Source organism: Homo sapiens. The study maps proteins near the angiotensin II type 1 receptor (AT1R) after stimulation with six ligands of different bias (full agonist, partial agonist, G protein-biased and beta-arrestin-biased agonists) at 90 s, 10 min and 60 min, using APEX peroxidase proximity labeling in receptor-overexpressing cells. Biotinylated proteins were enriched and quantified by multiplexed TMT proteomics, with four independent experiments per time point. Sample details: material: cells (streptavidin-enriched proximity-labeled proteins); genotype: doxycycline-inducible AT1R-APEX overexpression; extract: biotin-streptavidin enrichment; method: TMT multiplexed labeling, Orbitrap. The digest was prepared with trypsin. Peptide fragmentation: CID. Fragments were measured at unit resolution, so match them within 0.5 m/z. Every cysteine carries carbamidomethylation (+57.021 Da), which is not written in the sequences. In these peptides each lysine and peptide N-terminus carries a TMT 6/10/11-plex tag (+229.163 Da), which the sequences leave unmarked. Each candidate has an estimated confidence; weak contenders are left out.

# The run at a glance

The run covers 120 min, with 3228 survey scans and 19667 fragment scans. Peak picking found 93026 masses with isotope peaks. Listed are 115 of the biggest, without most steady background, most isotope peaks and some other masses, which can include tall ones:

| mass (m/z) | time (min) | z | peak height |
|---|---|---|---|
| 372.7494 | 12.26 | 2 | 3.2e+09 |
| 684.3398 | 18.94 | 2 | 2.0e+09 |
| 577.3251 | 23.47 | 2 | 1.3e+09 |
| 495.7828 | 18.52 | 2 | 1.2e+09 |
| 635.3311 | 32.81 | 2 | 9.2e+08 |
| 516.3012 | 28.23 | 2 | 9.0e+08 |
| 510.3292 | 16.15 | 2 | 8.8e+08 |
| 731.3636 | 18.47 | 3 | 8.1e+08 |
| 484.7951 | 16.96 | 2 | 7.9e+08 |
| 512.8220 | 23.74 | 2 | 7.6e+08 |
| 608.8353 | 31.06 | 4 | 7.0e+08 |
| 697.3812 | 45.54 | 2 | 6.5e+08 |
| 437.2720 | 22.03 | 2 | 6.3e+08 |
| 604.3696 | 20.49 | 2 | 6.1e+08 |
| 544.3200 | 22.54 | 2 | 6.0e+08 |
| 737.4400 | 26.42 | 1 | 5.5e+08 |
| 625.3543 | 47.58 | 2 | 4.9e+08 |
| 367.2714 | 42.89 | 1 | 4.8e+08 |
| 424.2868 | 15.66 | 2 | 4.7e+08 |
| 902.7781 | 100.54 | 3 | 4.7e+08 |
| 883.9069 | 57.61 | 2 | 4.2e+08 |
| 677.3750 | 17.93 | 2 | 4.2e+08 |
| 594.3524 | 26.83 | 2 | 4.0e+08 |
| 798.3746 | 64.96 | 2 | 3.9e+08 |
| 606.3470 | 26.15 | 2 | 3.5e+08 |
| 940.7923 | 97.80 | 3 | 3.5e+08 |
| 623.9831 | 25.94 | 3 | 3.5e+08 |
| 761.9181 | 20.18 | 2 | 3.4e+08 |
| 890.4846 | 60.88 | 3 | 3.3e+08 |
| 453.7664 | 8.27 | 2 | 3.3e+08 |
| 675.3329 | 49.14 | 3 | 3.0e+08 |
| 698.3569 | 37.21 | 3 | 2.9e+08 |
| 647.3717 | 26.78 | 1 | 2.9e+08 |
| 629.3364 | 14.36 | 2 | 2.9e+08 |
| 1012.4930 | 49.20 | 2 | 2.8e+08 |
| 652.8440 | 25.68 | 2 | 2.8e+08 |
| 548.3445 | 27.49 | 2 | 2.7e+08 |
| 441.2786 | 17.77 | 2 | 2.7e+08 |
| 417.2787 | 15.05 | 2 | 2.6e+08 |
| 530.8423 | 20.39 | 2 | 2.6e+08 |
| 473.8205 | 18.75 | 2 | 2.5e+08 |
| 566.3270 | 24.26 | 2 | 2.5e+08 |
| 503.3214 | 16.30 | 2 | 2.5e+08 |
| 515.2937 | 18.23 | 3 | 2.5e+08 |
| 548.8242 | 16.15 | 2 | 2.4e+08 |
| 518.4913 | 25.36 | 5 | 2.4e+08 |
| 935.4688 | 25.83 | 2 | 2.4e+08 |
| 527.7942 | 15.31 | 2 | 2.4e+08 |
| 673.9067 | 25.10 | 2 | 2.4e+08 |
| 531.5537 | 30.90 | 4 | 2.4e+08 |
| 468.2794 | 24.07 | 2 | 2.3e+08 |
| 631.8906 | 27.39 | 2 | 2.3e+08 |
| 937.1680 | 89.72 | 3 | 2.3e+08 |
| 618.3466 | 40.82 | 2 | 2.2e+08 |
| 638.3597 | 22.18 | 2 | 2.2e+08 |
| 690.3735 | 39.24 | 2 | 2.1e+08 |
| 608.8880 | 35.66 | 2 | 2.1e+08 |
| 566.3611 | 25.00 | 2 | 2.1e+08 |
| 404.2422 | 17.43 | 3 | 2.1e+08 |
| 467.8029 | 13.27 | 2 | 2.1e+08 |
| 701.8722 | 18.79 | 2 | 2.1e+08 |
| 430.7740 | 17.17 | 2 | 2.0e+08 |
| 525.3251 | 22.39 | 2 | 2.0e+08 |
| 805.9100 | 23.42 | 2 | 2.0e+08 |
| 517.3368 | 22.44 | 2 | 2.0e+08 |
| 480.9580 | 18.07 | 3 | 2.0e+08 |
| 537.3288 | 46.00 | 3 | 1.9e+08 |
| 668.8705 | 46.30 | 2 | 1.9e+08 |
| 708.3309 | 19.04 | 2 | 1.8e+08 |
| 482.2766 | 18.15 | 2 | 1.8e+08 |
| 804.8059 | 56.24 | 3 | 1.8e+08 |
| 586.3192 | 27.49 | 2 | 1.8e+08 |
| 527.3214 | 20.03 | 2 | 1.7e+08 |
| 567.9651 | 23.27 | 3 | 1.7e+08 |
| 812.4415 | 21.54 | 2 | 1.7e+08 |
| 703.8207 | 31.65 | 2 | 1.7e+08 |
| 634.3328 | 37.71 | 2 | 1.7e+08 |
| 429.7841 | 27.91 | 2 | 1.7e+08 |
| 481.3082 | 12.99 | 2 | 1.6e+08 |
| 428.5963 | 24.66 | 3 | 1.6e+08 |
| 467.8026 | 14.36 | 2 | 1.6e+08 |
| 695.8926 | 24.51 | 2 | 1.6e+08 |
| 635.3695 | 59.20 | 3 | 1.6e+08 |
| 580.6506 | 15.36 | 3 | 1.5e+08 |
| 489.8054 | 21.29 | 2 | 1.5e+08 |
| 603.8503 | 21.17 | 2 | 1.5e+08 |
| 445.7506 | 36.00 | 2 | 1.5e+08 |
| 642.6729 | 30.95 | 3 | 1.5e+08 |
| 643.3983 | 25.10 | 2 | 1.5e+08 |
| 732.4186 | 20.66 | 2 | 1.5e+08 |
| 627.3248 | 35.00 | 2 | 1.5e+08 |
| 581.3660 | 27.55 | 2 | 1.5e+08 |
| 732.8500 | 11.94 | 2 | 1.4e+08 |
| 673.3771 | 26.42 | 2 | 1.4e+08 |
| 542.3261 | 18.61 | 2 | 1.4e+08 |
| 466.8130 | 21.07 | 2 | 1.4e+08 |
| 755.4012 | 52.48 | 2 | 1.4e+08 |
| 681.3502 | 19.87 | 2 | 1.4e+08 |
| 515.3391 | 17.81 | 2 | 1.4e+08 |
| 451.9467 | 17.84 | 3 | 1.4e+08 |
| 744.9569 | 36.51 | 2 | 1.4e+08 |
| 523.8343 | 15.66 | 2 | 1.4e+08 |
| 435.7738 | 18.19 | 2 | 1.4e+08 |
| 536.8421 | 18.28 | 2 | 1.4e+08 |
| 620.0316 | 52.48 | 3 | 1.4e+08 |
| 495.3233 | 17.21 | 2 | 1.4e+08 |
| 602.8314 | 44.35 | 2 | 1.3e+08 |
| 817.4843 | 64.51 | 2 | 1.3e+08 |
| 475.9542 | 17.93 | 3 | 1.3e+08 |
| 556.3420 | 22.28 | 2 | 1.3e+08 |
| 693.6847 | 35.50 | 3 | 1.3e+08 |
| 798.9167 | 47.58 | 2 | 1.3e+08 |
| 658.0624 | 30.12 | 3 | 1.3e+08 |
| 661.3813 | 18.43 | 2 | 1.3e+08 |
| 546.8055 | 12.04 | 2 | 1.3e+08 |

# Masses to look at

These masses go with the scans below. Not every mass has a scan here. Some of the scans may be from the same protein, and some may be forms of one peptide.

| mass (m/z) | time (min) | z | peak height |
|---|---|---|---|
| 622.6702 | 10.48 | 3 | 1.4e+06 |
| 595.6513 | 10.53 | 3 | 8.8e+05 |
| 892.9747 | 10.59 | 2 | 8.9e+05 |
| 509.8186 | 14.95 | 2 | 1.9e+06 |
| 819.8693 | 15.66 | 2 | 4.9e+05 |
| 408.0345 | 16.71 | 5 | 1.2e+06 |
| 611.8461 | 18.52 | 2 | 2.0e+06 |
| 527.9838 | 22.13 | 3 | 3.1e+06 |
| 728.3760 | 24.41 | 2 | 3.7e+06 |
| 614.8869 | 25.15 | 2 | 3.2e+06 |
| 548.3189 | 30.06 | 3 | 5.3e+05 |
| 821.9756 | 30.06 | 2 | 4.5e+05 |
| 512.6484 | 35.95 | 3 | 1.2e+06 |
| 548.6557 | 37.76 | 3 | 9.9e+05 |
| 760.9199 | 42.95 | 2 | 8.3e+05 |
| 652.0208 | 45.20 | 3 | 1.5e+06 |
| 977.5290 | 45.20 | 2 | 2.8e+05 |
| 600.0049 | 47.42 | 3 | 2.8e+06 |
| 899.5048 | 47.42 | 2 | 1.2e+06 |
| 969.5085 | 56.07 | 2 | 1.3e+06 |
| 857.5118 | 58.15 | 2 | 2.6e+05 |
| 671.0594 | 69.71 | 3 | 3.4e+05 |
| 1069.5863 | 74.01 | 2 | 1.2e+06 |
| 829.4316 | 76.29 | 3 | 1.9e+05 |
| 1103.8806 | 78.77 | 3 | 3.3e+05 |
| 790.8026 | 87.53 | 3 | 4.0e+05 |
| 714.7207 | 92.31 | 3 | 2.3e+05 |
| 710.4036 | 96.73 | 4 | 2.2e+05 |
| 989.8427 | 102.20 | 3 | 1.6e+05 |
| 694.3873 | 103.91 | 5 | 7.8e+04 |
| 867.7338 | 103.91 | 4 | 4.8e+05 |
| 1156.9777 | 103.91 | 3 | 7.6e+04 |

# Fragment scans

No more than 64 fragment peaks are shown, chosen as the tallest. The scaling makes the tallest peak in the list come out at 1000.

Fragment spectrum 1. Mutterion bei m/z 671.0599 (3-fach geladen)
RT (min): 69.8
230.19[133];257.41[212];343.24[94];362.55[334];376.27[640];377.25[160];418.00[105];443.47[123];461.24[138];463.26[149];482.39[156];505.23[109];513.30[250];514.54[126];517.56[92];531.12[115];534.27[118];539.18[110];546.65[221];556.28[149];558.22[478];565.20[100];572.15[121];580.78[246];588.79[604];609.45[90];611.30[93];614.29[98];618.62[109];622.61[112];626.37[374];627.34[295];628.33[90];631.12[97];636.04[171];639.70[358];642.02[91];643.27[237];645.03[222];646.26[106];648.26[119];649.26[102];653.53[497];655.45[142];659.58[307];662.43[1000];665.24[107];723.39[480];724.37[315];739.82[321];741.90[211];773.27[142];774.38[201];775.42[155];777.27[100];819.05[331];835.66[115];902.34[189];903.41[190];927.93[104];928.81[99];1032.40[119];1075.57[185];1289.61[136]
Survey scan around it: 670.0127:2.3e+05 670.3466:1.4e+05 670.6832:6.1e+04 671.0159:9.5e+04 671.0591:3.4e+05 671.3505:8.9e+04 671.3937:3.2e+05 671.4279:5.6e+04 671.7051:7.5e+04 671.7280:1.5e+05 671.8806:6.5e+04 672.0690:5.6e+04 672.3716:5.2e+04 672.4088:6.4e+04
Likeliest peptide: LIAVFEEQEPLHK (confidence 99%)
From: Partitioning defective 3 homolog B (PARD3B, Q8TEW8)
Peak assignments: 343.24 [b1] | 376.27 [y1] | 377.25 [y1 isotope] | 513.30 [y2] | 580.78 [b8 2+] | 626.37 [y3 or b4] | 636.04 [b9-H2O 2+] | 645.03 [b9 2+] | 665.24 [p-H2O 3+] | 723.39 [y4]

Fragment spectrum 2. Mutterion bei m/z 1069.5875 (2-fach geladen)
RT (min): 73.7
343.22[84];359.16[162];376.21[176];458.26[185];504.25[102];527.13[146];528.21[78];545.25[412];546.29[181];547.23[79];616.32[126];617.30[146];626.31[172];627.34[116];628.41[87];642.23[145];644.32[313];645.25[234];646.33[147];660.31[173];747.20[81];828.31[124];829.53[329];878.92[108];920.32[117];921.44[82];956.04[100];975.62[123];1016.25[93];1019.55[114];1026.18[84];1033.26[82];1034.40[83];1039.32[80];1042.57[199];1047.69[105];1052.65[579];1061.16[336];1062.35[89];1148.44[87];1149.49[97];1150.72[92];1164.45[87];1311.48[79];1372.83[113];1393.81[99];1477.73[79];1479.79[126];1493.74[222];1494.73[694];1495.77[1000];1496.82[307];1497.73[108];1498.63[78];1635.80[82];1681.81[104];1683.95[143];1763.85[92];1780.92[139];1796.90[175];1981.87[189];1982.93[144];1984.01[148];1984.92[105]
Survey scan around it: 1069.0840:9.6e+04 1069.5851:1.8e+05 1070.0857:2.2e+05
Likeliest peptide: EVSVPTFSWEEIQK at M+1 (confidence 85%); alternatively ILGEGEFGSVMEGNLK (confidence 10%)
The evidence is split between these peptides.
From: Acyl-CoA 6-desaturase (FADS2, O95864)
Peak assignments under the best match: 359.16 [b1] | 376.21 [y1] | 458.26 [b2] | 504.25 [y2] | 527.13 [b3-H2O] | 545.25 [b3] | 546.29 [b3 isotope] | 616.32 [a4] | 617.30 [y3] | 626.31 [b4-H2O] | 644.32 [b4] | 1148.44 [y7] | 1493.74 [y10]

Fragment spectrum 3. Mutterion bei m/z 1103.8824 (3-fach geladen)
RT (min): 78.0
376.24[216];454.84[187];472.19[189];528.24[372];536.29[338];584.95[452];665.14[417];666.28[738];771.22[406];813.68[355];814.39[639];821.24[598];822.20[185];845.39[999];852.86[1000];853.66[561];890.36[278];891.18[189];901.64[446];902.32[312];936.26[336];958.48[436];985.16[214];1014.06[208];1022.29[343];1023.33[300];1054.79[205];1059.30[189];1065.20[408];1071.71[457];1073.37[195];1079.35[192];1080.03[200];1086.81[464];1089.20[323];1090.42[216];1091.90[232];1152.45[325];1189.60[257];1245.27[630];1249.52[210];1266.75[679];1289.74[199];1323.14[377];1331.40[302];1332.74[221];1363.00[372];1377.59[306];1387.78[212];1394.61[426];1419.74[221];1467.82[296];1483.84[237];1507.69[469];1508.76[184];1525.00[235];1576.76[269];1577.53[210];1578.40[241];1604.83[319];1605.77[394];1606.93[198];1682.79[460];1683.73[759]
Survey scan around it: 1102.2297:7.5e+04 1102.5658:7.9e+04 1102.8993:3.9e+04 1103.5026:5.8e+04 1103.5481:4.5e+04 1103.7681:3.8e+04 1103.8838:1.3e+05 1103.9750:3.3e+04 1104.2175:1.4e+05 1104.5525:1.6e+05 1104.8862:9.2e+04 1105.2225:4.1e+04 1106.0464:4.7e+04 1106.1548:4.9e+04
Likeliest peptide: VVNNDHFLYWGDIIQNSEDGVECK (confidence 99%)
From: Rho GTPase-activating protein 5 (ARHGAP5, Q13017)
Peak assignments: 376.24 [y1] | 454.84 [b6 2+] | 528.24 [b7 2+] | 536.29 [y2] | 584.95 [b8 2+] | 665.14 [y3] | 666.28 [b9 2+] | 771.22 [b5] | 821.24 [y5] | 822.20 [y5 isotope] | 845.39 [b12 2+] | 890.36 [b6-H2O] | 891.18 [b6-H2O isotope] | 901.64 [b13 2+] | 936.26 [y6] | 958.48 [b14 2+] | 1022.29 [b15 2+] | 1065.20 [y7] | 1071.71 [y16 2+] | 1080.03 [b16 2+] | 1152.45 [y8] | 1245.27 [b19 2+] | 1249.52 [y9-NH3] | 1323.14 [b21 2+] | 1331.40 [b9] | 1387.78 [b22 2+] | 1394.61 [y10] | 1467.82 [b23 2+] | 1507.69 [y11] | 1508.76 [y11 isotope]

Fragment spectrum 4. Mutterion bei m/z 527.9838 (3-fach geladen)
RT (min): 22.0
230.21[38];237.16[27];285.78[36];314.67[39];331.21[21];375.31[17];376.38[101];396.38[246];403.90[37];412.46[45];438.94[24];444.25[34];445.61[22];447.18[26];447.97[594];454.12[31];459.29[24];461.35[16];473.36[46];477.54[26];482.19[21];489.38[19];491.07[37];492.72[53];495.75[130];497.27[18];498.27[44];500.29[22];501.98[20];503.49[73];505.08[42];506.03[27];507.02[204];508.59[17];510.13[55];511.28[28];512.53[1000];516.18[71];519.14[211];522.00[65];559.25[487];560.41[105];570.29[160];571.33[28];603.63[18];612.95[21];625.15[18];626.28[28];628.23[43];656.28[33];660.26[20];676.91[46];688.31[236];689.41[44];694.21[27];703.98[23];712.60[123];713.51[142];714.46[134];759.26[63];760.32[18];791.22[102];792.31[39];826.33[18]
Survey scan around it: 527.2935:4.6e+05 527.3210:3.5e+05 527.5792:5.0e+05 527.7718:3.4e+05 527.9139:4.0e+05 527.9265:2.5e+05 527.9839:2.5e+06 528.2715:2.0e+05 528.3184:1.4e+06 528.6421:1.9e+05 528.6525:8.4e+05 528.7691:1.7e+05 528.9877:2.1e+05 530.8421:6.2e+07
Likeliest peptide: TLDEAPRPPK (confidence 99%)
From: Misshapen-like kinase 1 (MINK1, Q8N4C8)
Peak assignments: 331.21 [b1] | 376.38 [y1] | 444.25 [b2] | 447.97 [y6 2+] | 473.36 [y2] | 507.02 [b7 2+] | 512.53 [y7 2+] | 559.25 [b3] | 560.41 [b3 isotope] | 570.29 [y3] | 571.33 [y3 isotope] | 626.28 [y9 2+] | 688.31 [b4] | 689.41 [b4 isotope] | 759.26 [b5] | 760.32 [b5 isotope]

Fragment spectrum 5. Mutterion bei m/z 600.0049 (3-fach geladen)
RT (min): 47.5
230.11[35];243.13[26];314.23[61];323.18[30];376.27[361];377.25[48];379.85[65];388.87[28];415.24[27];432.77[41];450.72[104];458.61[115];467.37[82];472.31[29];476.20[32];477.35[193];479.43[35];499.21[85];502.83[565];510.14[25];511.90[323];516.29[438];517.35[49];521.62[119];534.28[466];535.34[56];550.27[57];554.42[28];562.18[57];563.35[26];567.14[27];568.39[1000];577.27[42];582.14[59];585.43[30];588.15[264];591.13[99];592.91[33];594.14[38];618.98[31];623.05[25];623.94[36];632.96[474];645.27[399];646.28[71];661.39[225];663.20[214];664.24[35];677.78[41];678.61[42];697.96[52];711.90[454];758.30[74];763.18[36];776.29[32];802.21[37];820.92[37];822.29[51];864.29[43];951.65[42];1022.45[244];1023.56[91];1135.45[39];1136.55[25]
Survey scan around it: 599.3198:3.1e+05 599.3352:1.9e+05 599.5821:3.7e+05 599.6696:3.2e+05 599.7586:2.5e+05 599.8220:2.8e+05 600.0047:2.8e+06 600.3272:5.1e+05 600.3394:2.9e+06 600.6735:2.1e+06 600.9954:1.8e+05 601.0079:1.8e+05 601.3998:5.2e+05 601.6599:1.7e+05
Likeliest peptide: LEQYTSAIEGTK (confidence 99%)
From: Caldesmon (CALD1, Q05682)
Peak assignments: 376.27 [y1] | 377.25 [y1 isotope] | 458.61 [y7-H2O 2+] | 467.37 [b6-H2O 2+] | 472.31 [b2] | 476.20 [b6 2+] | 477.35 [y2] | 502.83 [b7-H2O 2+] | 511.90 [b7 2+] | 516.29 [y3-H2O] | 534.28 [y3] | 535.34 [y3 isotope] | 568.39 [b8 2+] | 591.13 [y9-H2O 2+ or y9-NH3 2+] | 632.96 [b9 2+] | 645.27 [y4-H2O] | 661.39 [b10 2+] | 663.20 [y4] | 664.24 [y4 isotope] | 711.90 [b11 2+] | 776.29 [y5] | 864.29 [b5] | 1022.45 [b7] | 1023.56 [b7 isotope] | 1135.45 [b8] | 1136.55 [b8 isotope]

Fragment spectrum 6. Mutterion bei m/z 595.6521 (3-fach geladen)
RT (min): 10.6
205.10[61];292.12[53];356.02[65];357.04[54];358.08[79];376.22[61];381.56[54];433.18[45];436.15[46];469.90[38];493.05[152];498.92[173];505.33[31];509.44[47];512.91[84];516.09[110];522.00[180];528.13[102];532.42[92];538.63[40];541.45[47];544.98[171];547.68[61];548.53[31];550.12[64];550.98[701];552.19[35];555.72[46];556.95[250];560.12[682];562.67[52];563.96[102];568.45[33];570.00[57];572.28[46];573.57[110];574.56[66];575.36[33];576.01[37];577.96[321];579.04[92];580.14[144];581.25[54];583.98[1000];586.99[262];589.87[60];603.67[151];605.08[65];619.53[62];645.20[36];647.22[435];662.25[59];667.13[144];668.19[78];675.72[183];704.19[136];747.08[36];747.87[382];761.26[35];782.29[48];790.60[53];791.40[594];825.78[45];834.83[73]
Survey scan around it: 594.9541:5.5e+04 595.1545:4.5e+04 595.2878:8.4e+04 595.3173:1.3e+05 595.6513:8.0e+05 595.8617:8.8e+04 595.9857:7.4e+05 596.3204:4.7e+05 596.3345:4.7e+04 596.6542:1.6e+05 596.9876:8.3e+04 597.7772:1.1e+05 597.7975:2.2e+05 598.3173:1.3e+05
Likeliest peptide: GSSSGGVKSSGGSSSV (confidence 99%)
From: Keratin, type II cytoskeletal 1 (KRT1, P04264) (or a close relative), a common contaminant
Peak assignments: 205.10 [y2] | 292.12 [y3] | 433.18 [a3] | 436.15 [y5] | 493.05 [y6] | 512.91 [y9 2+] | 550.98 [b8-H2O 2+] | 560.12 [b8 2+] | 580.14 [y7] | 581.25 [y7 isotope] | 603.67 [b9 2+] | 605.08 [b5] | 647.22 [b10 2+] | 662.25 [b6] | 667.13 [y8] | 668.19 [y8 isotope] | 675.72 [b11 2+] | 704.19 [b12 2+] | 747.87 [b13 2+] | 761.26 [b7] | 791.40 [b14 2+]

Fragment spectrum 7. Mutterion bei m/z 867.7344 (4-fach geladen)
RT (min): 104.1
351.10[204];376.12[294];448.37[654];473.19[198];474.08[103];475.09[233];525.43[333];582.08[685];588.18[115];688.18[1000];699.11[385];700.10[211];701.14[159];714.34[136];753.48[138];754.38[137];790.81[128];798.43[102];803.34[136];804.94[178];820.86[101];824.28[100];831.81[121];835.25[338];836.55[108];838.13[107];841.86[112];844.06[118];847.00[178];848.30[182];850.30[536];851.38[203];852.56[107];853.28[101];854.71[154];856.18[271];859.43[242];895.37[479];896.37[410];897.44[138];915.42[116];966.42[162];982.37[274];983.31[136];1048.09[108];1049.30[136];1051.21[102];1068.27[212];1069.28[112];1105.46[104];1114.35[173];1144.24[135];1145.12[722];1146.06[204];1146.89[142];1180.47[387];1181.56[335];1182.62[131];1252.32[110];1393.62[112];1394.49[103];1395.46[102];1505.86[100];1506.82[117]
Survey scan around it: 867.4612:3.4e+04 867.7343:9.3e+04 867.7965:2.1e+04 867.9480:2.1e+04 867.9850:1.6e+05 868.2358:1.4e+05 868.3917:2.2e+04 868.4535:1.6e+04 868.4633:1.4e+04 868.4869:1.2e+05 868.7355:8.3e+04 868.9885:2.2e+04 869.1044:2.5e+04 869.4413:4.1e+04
Likeliest peptide: DGAPEPGLTLPDLPEQFSPPDVAPPLLVK (confidence 99%)
From: Phosphatidylinositol 3-kinase regulatory subunit beta (PIK3R2, O00459)
Peak assignments: 351.10 [y4 2+] | 376.12 [y1] | 448.37 [y6 2+] | 473.19 [b3] | 475.09 [y2] | 588.18 [y3] | 688.18 [y11 2+] | 699.11 [b5] | 700.10 [b5 isotope] | 798.43 [y5] | 804.94 [y13 2+] | 835.25 [b7-H2O] | 853.28 [b7] | 895.37 [y6] | 966.42 [y7] | 982.37 [y16 2+] | 1049.30 [b9-H2O] | 1144.24 [b20 2+ or y19 2+] | 1180.47 [b10 or y9]

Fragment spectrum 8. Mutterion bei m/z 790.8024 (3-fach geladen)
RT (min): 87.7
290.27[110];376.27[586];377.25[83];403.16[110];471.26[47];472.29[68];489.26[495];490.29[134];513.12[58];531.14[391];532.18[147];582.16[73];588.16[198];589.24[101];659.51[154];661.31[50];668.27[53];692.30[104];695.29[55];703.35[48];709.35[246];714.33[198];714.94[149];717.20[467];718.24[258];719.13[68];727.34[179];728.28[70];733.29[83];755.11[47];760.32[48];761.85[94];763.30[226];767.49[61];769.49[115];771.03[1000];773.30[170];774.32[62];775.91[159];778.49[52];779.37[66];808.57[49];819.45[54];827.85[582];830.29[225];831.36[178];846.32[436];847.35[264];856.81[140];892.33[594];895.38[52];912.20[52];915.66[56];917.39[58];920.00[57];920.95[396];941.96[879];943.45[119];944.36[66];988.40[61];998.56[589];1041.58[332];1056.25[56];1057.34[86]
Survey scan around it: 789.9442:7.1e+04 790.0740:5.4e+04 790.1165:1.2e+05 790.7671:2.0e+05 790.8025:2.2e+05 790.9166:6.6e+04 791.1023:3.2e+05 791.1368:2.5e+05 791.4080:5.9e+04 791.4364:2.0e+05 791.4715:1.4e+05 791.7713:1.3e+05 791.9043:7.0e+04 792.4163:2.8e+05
Likeliest peptide: LVDAVTSSGPILAEEAVLK (confidence 90%)
From: Band 4.1-like protein 5 (EPB41L5, Q9HCM4)
Peak assignments: 376.27 [y1] | 377.25 [y1 isotope] | 471.26 [y2-H2O] | 472.29 [y2-NH3] | 489.26 [y2] | 490.29 [y2 isotope] | 588.16 [y3] | 589.24 [y3 isotope] | 659.51 [y4] | 692.30 [b12 2+] | 709.35 [b5-H2O] | 727.34 [b5 or b13 2+] | 856.81 [b15 2+] | 892.33 [b16 2+] | 917.39 [y6] | 941.96 [b17 2+] | 988.40 [y7] | 998.56 [b18 2+]

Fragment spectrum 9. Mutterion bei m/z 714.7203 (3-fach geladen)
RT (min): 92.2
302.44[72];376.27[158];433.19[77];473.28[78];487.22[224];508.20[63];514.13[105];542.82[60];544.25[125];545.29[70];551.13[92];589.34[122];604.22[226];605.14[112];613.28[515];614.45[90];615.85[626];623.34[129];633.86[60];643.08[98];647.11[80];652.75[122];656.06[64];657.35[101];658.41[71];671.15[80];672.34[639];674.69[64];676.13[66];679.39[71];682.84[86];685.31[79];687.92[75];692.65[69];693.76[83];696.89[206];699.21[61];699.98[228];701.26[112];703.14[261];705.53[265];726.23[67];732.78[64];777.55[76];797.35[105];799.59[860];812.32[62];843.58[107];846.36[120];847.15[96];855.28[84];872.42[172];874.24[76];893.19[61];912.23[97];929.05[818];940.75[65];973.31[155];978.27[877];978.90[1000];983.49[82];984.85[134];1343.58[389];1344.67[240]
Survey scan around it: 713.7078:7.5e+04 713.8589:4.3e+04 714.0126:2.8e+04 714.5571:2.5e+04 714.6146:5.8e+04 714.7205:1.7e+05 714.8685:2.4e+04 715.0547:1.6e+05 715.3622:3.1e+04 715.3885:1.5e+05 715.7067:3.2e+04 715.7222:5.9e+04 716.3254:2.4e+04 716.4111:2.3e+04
Likeliest peptide: LQCENVQEIPVFGIVPA (confidence 90%)
From: Disintegrin and metalloproteinase domain-containing protein 9 (ADAM9, Q13443)
Peak assignments: 487.22 [b6 2+] | 613.28 [b3-H2O] | 614.45 [b3-H2O isotope] | 615.85 [b8 2+] | 672.34 [b9 2+] | 799.59 [y8] | 846.36 [a5] | 872.42 [b13 2+] | 874.24 [b5] | 912.23 [y9] | 929.05 [b14 2+] | 973.31 [b6] | 978.90 [b15 2+] | 1343.58 [b9] | 1344.67 [b9 isotope]

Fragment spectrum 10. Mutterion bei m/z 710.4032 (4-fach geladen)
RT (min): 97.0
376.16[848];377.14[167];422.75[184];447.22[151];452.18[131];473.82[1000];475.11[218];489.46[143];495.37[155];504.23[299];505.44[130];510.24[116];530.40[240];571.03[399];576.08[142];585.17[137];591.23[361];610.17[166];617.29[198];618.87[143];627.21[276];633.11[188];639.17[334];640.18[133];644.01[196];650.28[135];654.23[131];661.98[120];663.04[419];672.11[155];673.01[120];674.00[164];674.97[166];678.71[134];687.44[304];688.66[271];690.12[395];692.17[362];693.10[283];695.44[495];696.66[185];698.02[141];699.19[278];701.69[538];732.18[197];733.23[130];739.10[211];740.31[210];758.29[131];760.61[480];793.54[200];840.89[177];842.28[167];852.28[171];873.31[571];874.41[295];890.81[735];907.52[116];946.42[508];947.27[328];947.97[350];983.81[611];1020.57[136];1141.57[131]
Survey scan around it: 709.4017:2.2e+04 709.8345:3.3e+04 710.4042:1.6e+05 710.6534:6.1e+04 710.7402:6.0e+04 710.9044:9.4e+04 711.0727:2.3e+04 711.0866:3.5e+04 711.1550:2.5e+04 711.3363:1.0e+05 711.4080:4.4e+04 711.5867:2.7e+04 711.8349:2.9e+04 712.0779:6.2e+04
Likeliest peptide: TDLSNIPGLLAIDQVLPEESQK (confidence 99%)
From: WD repeat-containing protein 44 (WDR44, Q5JSH3)
Peak assignments: 376.16 [y1] | 377.14 [y1 isotope] | 473.82 [y6 2+] | 504.23 [y2] | 530.40 [y7 2+] | 591.23 [y3] | 644.01 [y9 2+] | 663.04 [b11 2+] | 758.29 [y11 2+] | 793.54 [y12 2+] | 840.89 [b14 2+ or y13-H2O 2+] | 873.31 [b6] | 874.41 [b6 isotope] | 890.81 [b15 2+] | 946.42 [y6] | 947.27 [y6 isotope] | 983.81 [y16 2+] | 1141.57 [y8-NH3]

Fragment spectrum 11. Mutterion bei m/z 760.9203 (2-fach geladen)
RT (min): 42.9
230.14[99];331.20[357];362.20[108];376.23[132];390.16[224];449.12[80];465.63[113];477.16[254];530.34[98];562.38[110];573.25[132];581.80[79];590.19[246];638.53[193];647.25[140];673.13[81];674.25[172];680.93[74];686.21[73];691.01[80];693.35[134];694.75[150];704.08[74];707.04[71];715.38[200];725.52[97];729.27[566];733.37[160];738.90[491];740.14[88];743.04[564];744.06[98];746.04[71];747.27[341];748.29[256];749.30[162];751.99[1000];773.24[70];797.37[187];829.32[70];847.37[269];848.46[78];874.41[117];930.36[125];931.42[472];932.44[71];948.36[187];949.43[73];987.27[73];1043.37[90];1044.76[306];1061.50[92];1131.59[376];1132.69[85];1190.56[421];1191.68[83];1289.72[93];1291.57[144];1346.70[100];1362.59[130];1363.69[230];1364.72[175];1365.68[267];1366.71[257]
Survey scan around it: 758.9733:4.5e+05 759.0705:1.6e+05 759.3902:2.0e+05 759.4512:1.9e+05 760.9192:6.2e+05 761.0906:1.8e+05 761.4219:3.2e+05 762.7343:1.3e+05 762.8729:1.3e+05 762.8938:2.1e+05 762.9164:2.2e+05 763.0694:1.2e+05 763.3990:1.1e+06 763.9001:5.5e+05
Likeliest peptide: CSLGTVTLEVGR (confidence 99%)
From: Multiple PDZ domain protein (MPDZ, O75970)
Peak assignments: 331.20 [y3] | 362.20 [a1] | 390.16 [b1] | 449.12 [a2] | 477.16 [b2] | 562.38 [a3] | 573.25 [y5] | 590.19 [b3] | 647.25 [b4] | 674.25 [y6] | 748.29 [b5] | 749.30 [b5 isotope] | 751.99 [p-H2O 2+] | 773.24 [y7] | 829.32 [b6-H2O] | 847.37 [b6] | 848.46 [b6 isotope] | 874.41 [y8] | 930.36 [b7-H2O] | 931.42 [y9] | 932.44 [y9 isotope] | 948.36 [b7] | 949.43 [b7 isotope] | 1044.76 [y10] | 1061.50 [b8] | 1131.59 [y11] | 1132.69 [y11 isotope] | 1190.56 [b9] | 1191.68 [b9 isotope] | 1289.72 [b10] | 1346.70 [b11]

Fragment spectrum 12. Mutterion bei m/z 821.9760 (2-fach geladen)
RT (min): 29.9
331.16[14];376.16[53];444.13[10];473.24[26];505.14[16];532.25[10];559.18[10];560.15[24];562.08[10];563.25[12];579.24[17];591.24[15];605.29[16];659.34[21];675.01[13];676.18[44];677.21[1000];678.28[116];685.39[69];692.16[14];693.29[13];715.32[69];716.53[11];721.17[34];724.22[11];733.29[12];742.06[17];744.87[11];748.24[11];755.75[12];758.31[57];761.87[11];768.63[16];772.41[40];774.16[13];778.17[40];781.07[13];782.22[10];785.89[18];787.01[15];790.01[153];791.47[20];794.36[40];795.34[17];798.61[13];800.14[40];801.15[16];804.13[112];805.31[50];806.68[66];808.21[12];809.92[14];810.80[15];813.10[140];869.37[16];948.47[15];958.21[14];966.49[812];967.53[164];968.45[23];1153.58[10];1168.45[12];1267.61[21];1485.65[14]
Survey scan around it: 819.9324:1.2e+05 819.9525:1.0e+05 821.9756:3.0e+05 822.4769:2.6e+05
Likeliest peptide: TSSGDPPSPLVK (confidence 99%)
From: Cell division cycle-associated protein 3 (CDCA3, Q99618)
Peak assignments: 376.16 [y1] | 659.34 [b5-H2O] | 677.21 [b5] | 678.28 [b5 isotope] | 685.39 [y4] | 772.41 [y5] | 813.10 [p-H2O 2+] | 966.49 [y7] | 967.53 [y7 isotope] | 1267.61 [b11]

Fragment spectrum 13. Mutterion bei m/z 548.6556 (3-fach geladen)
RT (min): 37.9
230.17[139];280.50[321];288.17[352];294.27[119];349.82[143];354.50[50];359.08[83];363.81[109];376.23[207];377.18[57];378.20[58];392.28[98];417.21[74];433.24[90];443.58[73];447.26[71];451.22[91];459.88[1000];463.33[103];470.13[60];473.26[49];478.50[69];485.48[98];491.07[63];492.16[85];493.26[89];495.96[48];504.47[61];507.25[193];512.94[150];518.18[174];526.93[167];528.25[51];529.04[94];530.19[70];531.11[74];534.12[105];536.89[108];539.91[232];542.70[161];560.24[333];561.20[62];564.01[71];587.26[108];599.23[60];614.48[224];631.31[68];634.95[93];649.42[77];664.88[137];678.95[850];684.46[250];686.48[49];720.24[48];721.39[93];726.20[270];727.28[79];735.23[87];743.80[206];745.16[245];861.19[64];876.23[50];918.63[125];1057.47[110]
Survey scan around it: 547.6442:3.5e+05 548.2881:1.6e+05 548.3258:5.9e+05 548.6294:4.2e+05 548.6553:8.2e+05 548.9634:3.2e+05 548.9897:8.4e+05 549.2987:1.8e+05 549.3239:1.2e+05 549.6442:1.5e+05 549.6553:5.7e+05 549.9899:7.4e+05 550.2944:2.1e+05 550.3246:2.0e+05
Likeliest peptide: KPVWEEELR (confidence 95%)
From: Junctional cadherin 5-associated protein (JCAD, Q9P266)
Peak assignments: 288.17 [y2] | 294.27 [b1 2+] | 392.28 [b3 2+] | 417.21 [y3] | 485.48 [b4 2+] | 528.25 [y4-H2O] | 542.70 [p-H2O 3+] | 587.26 [b1] | 614.48 [b6 2+] | 678.95 [b7 2+] | 684.46 [b2] | 861.19 [y6] | 1057.47 [y8]

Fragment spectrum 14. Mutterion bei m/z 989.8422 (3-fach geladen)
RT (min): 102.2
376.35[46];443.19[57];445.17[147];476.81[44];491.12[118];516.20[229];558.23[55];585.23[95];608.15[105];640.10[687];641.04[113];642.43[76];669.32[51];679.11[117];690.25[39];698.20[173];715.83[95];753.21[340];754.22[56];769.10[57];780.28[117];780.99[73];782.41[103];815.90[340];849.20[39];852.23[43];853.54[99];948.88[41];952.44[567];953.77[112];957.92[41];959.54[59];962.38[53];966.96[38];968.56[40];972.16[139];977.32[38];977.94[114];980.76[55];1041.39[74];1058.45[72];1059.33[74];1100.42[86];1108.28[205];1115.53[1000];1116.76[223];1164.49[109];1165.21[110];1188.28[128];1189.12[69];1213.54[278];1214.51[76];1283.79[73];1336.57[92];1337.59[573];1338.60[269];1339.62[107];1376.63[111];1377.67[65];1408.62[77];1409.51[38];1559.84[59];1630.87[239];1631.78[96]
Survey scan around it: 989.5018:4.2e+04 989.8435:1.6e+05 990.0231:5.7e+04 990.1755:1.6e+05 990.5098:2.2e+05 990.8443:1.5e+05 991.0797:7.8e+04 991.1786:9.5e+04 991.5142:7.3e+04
Likeliest peptide: NVPEIAVYPAFEAPPQYVLPTYEM (confidence 99%)
From: Lysosomal-associated transmembrane protein 4A (LAPTM4A, Q15012)
Peak assignments: 443.19 [b2] | 558.23 [b8 2+] | 640.10 [y5] | 641.04 [y5 isotope] | 669.32 [b4] | 715.83 [b11 2+] | 753.21 [y6] | 754.22 [y6 isotope] | 780.28 [b12 2+] | 782.41 [b5] | 815.90 [b13 2+] | 852.23 [y7] | 853.54 [b6] | 952.44 [b7] | 1058.45 [b17 2+] | 1108.28 [b18 2+] | 1115.53 [b8] | 1164.49 [b19 2+] | 1213.54 [b20 2+] | 1336.57 [b22-H2O 2+ or b22-NH3 2+] | 1337.59 [y11] | 1338.60 [y11 isotope] | 1408.62 [y12] | 1409.51 [y12 isotope] | 1559.84 [b12] | 1630.87 [b13] | 1631.78 [b13 isotope]

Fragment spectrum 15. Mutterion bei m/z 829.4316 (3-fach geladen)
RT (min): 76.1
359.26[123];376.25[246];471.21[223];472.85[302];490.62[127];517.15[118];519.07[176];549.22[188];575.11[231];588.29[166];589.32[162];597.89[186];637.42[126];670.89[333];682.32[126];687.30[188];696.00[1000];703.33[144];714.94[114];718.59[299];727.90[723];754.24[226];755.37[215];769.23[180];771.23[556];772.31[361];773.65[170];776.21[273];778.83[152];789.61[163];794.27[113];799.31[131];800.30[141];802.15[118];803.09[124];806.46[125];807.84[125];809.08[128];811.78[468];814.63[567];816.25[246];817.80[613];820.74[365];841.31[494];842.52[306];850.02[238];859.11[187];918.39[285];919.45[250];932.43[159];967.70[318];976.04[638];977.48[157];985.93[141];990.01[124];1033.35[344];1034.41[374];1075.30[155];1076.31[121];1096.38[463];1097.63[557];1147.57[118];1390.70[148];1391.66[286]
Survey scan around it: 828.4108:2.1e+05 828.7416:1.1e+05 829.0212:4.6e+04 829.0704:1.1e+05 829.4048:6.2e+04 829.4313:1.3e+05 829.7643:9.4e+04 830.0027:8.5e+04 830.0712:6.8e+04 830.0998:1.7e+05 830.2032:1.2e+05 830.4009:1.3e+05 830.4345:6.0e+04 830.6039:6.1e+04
Likeliest peptide: QLPADSPGTPFLDFPVTDSPR (confidence 90%)
From: Protein DOP1B (DOP1B, Q9Y3R5)
Peak assignments: 471.21 [b2] | 517.15 [y9 2+] | 575.11 [y5] | 588.29 [b10-H2O 2+] | 670.89 [b11 2+] | 696.00 [y12 2+] | 754.24 [b5 or y7-NH3] | 771.23 [y7] | 772.31 [y7 isotope] | 841.31 [b6] | 918.39 [y8] | 977.48 [b8-H2O] | 1033.35 [y9] | 1096.38 [b9] | 1147.57 [b20-H2O 2+] | 1390.70 [y12]

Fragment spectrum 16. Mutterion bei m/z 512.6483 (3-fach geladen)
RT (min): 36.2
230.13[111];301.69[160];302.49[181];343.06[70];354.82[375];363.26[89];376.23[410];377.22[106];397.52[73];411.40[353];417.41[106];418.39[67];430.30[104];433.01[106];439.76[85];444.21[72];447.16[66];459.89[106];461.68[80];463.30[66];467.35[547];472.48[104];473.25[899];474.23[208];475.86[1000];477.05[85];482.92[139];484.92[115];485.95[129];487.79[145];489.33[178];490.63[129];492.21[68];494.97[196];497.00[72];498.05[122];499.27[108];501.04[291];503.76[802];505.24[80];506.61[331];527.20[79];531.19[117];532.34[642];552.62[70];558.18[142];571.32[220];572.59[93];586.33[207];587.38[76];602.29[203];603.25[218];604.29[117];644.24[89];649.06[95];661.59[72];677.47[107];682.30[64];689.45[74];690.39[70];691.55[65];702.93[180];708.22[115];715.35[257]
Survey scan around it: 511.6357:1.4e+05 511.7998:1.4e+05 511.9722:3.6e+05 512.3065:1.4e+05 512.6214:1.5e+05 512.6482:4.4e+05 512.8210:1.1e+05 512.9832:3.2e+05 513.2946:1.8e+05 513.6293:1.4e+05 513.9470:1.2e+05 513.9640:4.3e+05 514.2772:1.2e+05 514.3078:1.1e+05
Likeliest peptide: NVQHLELPK (confidence 95%)
From: Multiple PDZ domain protein (MPDZ, O75970)
Peak assignments: 354.82 [b4 2+] | 376.23 [y1] | 377.22 [y1 isotope] | 411.40 [b5 2+] | 473.25 [y2] | 474.23 [y2 isotope] | 475.86 [b6 2+] | 506.61 [p-H2O 3+] | 532.34 [b7 2+] | 571.32 [b3] | 586.33 [y3] | 587.38 [y3 isotope] | 715.35 [y4]

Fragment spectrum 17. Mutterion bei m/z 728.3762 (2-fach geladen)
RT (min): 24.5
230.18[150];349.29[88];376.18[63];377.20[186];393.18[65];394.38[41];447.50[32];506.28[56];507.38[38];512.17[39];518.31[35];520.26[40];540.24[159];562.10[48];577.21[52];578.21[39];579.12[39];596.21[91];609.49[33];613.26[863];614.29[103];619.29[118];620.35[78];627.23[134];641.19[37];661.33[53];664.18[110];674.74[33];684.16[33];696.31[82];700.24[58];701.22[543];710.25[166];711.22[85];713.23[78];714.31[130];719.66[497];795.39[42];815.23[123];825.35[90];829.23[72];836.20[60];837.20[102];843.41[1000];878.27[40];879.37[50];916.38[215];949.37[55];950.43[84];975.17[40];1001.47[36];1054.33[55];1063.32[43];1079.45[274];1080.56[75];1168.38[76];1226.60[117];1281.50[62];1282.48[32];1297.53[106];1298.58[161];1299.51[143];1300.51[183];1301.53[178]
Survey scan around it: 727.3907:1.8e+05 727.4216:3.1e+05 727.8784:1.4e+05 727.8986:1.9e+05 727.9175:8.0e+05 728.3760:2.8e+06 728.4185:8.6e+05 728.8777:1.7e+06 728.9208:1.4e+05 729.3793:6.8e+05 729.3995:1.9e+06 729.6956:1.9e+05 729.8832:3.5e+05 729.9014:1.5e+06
Likeliest peptide: FYSSEPNNLR (confidence 99%)
From: Band 4.1-like protein 5 (EPB41L5, Q9HCM4)
Peak assignments: 349.29 [a1] | 377.20 [b1] | 512.17 [a2] | 540.24 [b2] | 596.21 [y5-NH3] | 613.26 [y5] | 614.29 [y5 isotope] | 627.23 [b3] | 696.31 [b4-H2O] | 714.31 [b4] | 719.66 [p-H2O 2+] | 825.35 [b5-H2O] | 829.23 [y7] | 843.41 [b5] | 916.38 [y8] | 1054.33 [b7] | 1079.45 [y9] | 1080.56 [y9 isotope] | 1168.38 [b8] | 1281.50 [b9] | 1282.48 [b9 isotope]

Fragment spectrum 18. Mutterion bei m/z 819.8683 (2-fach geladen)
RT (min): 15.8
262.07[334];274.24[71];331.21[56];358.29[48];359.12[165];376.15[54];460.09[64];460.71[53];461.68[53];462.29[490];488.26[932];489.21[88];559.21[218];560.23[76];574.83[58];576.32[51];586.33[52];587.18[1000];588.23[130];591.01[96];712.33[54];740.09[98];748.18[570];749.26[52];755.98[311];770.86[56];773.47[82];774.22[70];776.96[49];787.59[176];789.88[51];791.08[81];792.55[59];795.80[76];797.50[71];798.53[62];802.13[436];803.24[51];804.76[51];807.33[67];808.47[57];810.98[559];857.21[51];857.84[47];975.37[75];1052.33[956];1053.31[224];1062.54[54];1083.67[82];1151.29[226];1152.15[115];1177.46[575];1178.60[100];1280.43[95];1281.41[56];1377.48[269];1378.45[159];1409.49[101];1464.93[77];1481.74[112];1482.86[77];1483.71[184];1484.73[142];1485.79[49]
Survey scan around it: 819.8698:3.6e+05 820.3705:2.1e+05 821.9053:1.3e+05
Likeliest peptide: EEVPMCSDAESR (confidence 99%)
From: Constitutive coactivator of peroxisome proliferator-activated receptor gamma (FAM120B, Q96EK7)
Peak assignments: 262.07 [y2] | 331.21 [a1] | 359.12 [b1] | 460.09 [a2] | 462.29 [y4] | 488.26 [b2] | 489.21 [b2 isotope] | 559.21 [a3 or y5-H2O] | 576.32 [y10 2+] | 587.18 [b3] | 588.23 [b3 isotope] | 807.33 [y7-NH3] | 810.98 [p-H2O 2+] | 975.37 [b6] | 1052.33 [y9] | 1053.31 [y9 isotope] | 1062.54 [b7] | 1151.29 [y10] | 1152.15 [y10 isotope] | 1177.46 [b8] | 1178.60 [b8 isotope] | 1280.43 [y11] | 1281.41 [y11 isotope] | 1377.48 [b10] | 1378.45 [b10 isotope]

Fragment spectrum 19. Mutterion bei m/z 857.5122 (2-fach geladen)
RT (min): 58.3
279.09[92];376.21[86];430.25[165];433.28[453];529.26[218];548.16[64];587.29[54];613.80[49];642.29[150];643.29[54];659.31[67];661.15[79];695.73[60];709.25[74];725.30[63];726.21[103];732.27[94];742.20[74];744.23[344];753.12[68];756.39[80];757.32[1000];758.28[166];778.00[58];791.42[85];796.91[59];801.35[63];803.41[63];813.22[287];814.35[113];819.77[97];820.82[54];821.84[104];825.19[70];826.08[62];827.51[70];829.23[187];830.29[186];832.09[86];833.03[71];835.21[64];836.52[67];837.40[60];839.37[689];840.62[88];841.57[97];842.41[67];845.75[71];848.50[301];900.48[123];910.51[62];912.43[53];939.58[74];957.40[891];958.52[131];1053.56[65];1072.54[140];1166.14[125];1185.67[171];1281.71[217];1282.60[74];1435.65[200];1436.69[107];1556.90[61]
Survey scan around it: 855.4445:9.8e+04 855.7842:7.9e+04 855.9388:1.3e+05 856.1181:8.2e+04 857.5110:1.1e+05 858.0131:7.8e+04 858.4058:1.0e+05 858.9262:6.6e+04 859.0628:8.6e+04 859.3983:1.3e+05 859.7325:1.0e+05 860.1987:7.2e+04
Likeliest peptide: SLVLDGPAALDGK (confidence 99%)
From: Membrane-associated guanylate kinase, WW and PDZ domain-containing protein 1 (MAGI1, Q96QZ7)
Peak assignments: 376.21 [y1] | 430.25 [b2] | 433.28 [y2] | 529.26 [b3] | 548.16 [y3] | 642.29 [b4] | 732.27 [y5] | 757.32 [b5] | 758.28 [b5 isotope] | 803.41 [y6] | 848.50 [p-H2O 2+] | 900.48 [y7] | 939.58 [y8-H2O] | 957.40 [y8] | 958.52 [y8 isotope] | 1053.56 [b9] | 1072.54 [y9] | 1185.67 [y10] | 1281.71 [b11] | 1282.60 [b11 isotope]

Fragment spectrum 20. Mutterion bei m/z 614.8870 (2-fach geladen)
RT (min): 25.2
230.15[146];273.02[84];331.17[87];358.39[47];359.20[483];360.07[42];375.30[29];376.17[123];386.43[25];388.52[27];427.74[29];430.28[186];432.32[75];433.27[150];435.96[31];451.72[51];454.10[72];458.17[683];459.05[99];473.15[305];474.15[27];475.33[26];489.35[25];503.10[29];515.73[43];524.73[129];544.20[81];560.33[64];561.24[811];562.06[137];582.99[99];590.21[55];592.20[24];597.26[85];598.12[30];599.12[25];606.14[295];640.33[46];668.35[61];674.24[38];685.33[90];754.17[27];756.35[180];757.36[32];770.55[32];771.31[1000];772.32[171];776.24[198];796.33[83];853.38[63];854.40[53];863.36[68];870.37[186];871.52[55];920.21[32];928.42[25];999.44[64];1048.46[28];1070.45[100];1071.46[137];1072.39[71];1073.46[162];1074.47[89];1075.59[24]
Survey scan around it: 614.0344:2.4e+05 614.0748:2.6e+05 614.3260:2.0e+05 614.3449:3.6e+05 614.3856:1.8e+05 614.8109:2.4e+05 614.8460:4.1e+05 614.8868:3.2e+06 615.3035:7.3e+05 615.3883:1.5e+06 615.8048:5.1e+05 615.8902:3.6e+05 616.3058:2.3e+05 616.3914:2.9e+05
Likeliest peptide: EVPLQGK (confidence 95%)
From: Membrane-associated guanylate kinase, WW and PDZ domain-containing protein 1 (MAGI1, Q96QZ7)
Peak assignments: 331.17 [a1] | 359.20 [b1] | 360.07 [b1 isotope] | 376.17 [y1] | 430.28 [a2] | 433.27 [y2] | 458.17 [b2] | 459.05 [b2 isotope] | 544.20 [y3-NH3] | 561.24 [y3] | 562.06 [y3 isotope] | 640.33 [a4] | 668.35 [b4] | 674.24 [y4] | 771.31 [y5] | 772.32 [y5 isotope] | 796.33 [b5] | 870.37 [y6] | 871.52 [y6 isotope]

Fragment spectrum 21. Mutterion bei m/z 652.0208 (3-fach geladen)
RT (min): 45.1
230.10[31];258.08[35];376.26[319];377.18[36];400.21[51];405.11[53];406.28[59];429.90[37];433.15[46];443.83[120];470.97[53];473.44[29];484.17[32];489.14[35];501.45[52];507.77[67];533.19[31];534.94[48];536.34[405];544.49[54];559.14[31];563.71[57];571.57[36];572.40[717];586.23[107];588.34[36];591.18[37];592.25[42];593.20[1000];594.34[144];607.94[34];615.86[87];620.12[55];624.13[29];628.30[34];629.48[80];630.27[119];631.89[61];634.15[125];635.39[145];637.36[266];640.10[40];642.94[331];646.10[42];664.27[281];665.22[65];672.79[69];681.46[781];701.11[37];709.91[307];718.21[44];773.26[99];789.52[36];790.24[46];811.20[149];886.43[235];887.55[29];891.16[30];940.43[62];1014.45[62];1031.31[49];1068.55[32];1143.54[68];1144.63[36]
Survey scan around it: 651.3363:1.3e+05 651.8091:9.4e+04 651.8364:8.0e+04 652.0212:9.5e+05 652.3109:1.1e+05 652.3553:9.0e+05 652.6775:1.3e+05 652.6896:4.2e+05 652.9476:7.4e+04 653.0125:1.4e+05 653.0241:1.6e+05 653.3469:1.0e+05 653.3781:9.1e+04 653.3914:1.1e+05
Likeliest peptide: AVTSANIQEFAGCK (confidence 99%)
From: Receptor tyrosine-protein kinase erbB-2 (ERBB2, P04626)
Peak assignments: 376.26 [y1] | 377.18 [y1 isotope] | 400.21 [b2] | 443.83 [b7 2+] | 507.77 [b8 2+] | 534.94 [y7 2+] | 536.34 [y2] | 572.40 [b9 2+] | 588.34 [b4] | 591.18 [y8 2+] | 593.20 [y3] | 594.34 [y3 isotope] | 664.27 [y4] | 665.22 [y4 isotope] | 681.46 [b11 2+] | 709.91 [b12 2+] | 773.26 [b6] | 811.20 [y5] | 886.43 [b7] | 887.55 [b7 isotope] | 940.43 [y6] | 1014.45 [b8] | 1068.55 [y7] | 1143.54 [b9] | 1144.63 [b9 isotope]

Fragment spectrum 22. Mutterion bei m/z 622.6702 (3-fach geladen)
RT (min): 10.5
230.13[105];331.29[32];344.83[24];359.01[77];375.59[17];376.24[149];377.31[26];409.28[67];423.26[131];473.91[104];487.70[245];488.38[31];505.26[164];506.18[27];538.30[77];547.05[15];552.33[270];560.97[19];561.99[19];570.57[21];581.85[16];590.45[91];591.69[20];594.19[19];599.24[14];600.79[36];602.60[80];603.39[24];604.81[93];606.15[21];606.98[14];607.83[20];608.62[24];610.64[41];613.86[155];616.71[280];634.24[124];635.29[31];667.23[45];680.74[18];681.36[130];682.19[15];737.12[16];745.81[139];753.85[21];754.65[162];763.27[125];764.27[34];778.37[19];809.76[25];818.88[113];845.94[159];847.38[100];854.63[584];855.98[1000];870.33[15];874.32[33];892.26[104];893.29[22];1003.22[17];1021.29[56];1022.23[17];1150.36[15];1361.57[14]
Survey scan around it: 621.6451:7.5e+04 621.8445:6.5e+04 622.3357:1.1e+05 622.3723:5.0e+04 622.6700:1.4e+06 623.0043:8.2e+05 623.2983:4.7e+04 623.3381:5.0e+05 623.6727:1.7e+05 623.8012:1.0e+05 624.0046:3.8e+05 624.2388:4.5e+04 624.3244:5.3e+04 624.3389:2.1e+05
Likeliest peptide: EKEEEEEEK (confidence 99%)
From: Caldesmon (CALD1, Q05682)
Peak assignments: 331.29 [a1] | 376.24 [y1] | 377.31 [y1 isotope] | 423.26 [b3 2+] | 487.70 [b4 2+] | 505.26 [y2] | 506.18 [y2 isotope] | 552.33 [b5 2+] | 634.24 [y3] | 635.29 [y3 isotope] | 681.36 [b7 2+] | 754.65 [y8 2+] | 763.27 [y4] | 764.27 [y4 isotope] | 874.32 [y5-H2O] | 892.26 [y5] | 893.29 [y5 isotope] | 1021.29 [y6] | 1022.23 [y6 isotope] | 1361.57 [b7]

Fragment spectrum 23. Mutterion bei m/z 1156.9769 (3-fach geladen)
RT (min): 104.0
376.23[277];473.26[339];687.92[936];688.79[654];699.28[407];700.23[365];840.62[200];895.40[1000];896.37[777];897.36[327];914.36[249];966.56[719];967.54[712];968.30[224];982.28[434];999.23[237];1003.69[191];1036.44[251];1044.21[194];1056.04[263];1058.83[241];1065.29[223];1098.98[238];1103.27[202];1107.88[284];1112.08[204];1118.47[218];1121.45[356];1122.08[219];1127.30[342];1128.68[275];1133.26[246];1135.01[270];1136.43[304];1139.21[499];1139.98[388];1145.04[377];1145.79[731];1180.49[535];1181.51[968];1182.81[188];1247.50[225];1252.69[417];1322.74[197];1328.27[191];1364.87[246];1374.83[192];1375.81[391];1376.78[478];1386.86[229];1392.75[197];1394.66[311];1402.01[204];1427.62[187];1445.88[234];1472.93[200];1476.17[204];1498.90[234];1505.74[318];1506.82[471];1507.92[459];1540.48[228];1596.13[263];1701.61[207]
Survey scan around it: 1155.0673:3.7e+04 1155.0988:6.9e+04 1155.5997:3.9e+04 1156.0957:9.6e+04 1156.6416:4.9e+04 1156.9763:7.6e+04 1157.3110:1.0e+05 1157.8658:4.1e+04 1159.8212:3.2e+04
Likeliest peptide: DGAPEPGLTLPDLPEQFSPPDVAPPLLVK at M+1 (confidence 90%)
From: Phosphatidylinositol 3-kinase regulatory subunit beta (PIK3R2, O00459)
Peak assignments: 376.23 [y1] | 473.26 [b3] | 687.92 [y11 2+] | 699.28 [b5] | 895.40 [y6] | 966.56 [y7] | 982.28 [y16 2+] | 1145.04 [y19 2+ or b20 2+] | 1180.49 [b10 or y9] | 1374.83 [y11] | 1392.75 [b12] | 1505.74 [b13]

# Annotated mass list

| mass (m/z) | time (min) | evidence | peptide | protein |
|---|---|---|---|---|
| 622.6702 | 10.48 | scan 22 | EKEEEEEEK | CALD1 |
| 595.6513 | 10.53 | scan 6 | GSSSGGVKSSGGSSSV | KRT1 (or a close relative), a contaminant |
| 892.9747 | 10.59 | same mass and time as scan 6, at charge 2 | GSSSGGVKSSGGSSSV | KRT1 (or a close relative), a contaminant |
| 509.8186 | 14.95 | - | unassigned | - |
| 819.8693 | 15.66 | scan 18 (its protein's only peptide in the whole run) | EEVPMCSDAESR | FAM120B (rests on one peptide) |
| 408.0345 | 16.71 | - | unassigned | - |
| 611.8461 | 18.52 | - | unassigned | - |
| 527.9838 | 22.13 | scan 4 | TLDEAPRPPK | MINK1 |
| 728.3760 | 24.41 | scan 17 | FYSSEPNNLR | EPB41L5 |
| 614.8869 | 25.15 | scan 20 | EVPLQGK | MAGI1 |
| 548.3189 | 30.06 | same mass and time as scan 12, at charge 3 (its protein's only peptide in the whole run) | TSSGDPPSPLVK | CDCA3 (rests on one peptide) |
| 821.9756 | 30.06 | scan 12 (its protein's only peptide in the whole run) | TSSGDPPSPLVK | CDCA3 (rests on one peptide) |
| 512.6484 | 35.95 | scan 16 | NVQHLELPK | MPDZ |
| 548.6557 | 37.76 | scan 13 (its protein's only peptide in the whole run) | KPVWEEELR | JCAD (rests on one peptide) |
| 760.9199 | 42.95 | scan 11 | CSLGTVTLEVGR | MPDZ |
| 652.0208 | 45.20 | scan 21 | AVTSANIQEFAGCK | ERBB2 |
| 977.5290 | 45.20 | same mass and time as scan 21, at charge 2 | AVTSANIQEFAGCK | ERBB2 |
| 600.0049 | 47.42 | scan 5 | LEQYTSAIEGTK | CALD1 |
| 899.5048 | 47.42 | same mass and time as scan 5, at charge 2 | LEQYTSAIEGTK | CALD1 |
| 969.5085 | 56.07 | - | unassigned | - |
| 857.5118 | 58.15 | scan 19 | SLVLDGPAALDGK | MAGI1 |
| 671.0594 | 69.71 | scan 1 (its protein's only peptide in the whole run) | LIAVFEEQEPLHK | PARD3B (rests on one peptide) |
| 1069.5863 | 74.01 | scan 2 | EVSVPTFSWEEIQK at M+1 | FADS2 |
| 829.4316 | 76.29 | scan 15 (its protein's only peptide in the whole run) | QLPADSPGTPFLDFPVTDSPR | DOP1B (rests on one peptide) |
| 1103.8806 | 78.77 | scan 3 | VVNNDHFLYWGDIIQNSEDGVECK | ARHGAP5 |
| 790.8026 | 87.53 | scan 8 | LVDAVTSSGPILAEEAVLK | EPB41L5 |
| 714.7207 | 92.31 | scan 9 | LQCENVQEIPVFGIVPA | ADAM9 |
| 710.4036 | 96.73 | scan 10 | TDLSNIPGLLAIDQVLPEESQK | WDR44 |
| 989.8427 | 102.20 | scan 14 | NVPEIAVYPAFEAPPQYVLPTYEM | LAPTM4A |
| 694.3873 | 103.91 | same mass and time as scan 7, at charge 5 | DGAPEPGLTLPDLPEQFSPPDVAPPLLVK | PIK3R2 |
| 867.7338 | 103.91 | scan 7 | DGAPEPGLTLPDLPEQFSPPDVAPPLLVK | PIK3R2 |
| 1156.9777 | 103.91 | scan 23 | DGAPEPGLTLPDLPEQFSPPDVAPPLLVK at M+1 | PIK3R2 |

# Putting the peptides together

- Scans 5 and 22: 2 peptides of Caldesmon (CALD1, Q05682). These scans cover residues 189-197 and 679-690 of its 793 residues.
- Scans 8 and 17: 2 peptides of Band 4.1-like protein 5 (EPB41L5, Q9HCM4). These scans cover residues 122-131 and 706-724 of its 733 residues.
- Scans 11 and 16: 2 peptides of Multiple PDZ domain protein (MPDZ, O75970). These scans cover residues 1480-1488 and 1794-1805 of its 2070 residues.
- Scans 19 and 20: 2 peptides of Membrane-associated guanylate kinase, WW and PDZ domain-containing protein 1 (MAGI1, Q96QZ7). These scans cover residues 450-456 and 500-512 of its 1491 residues.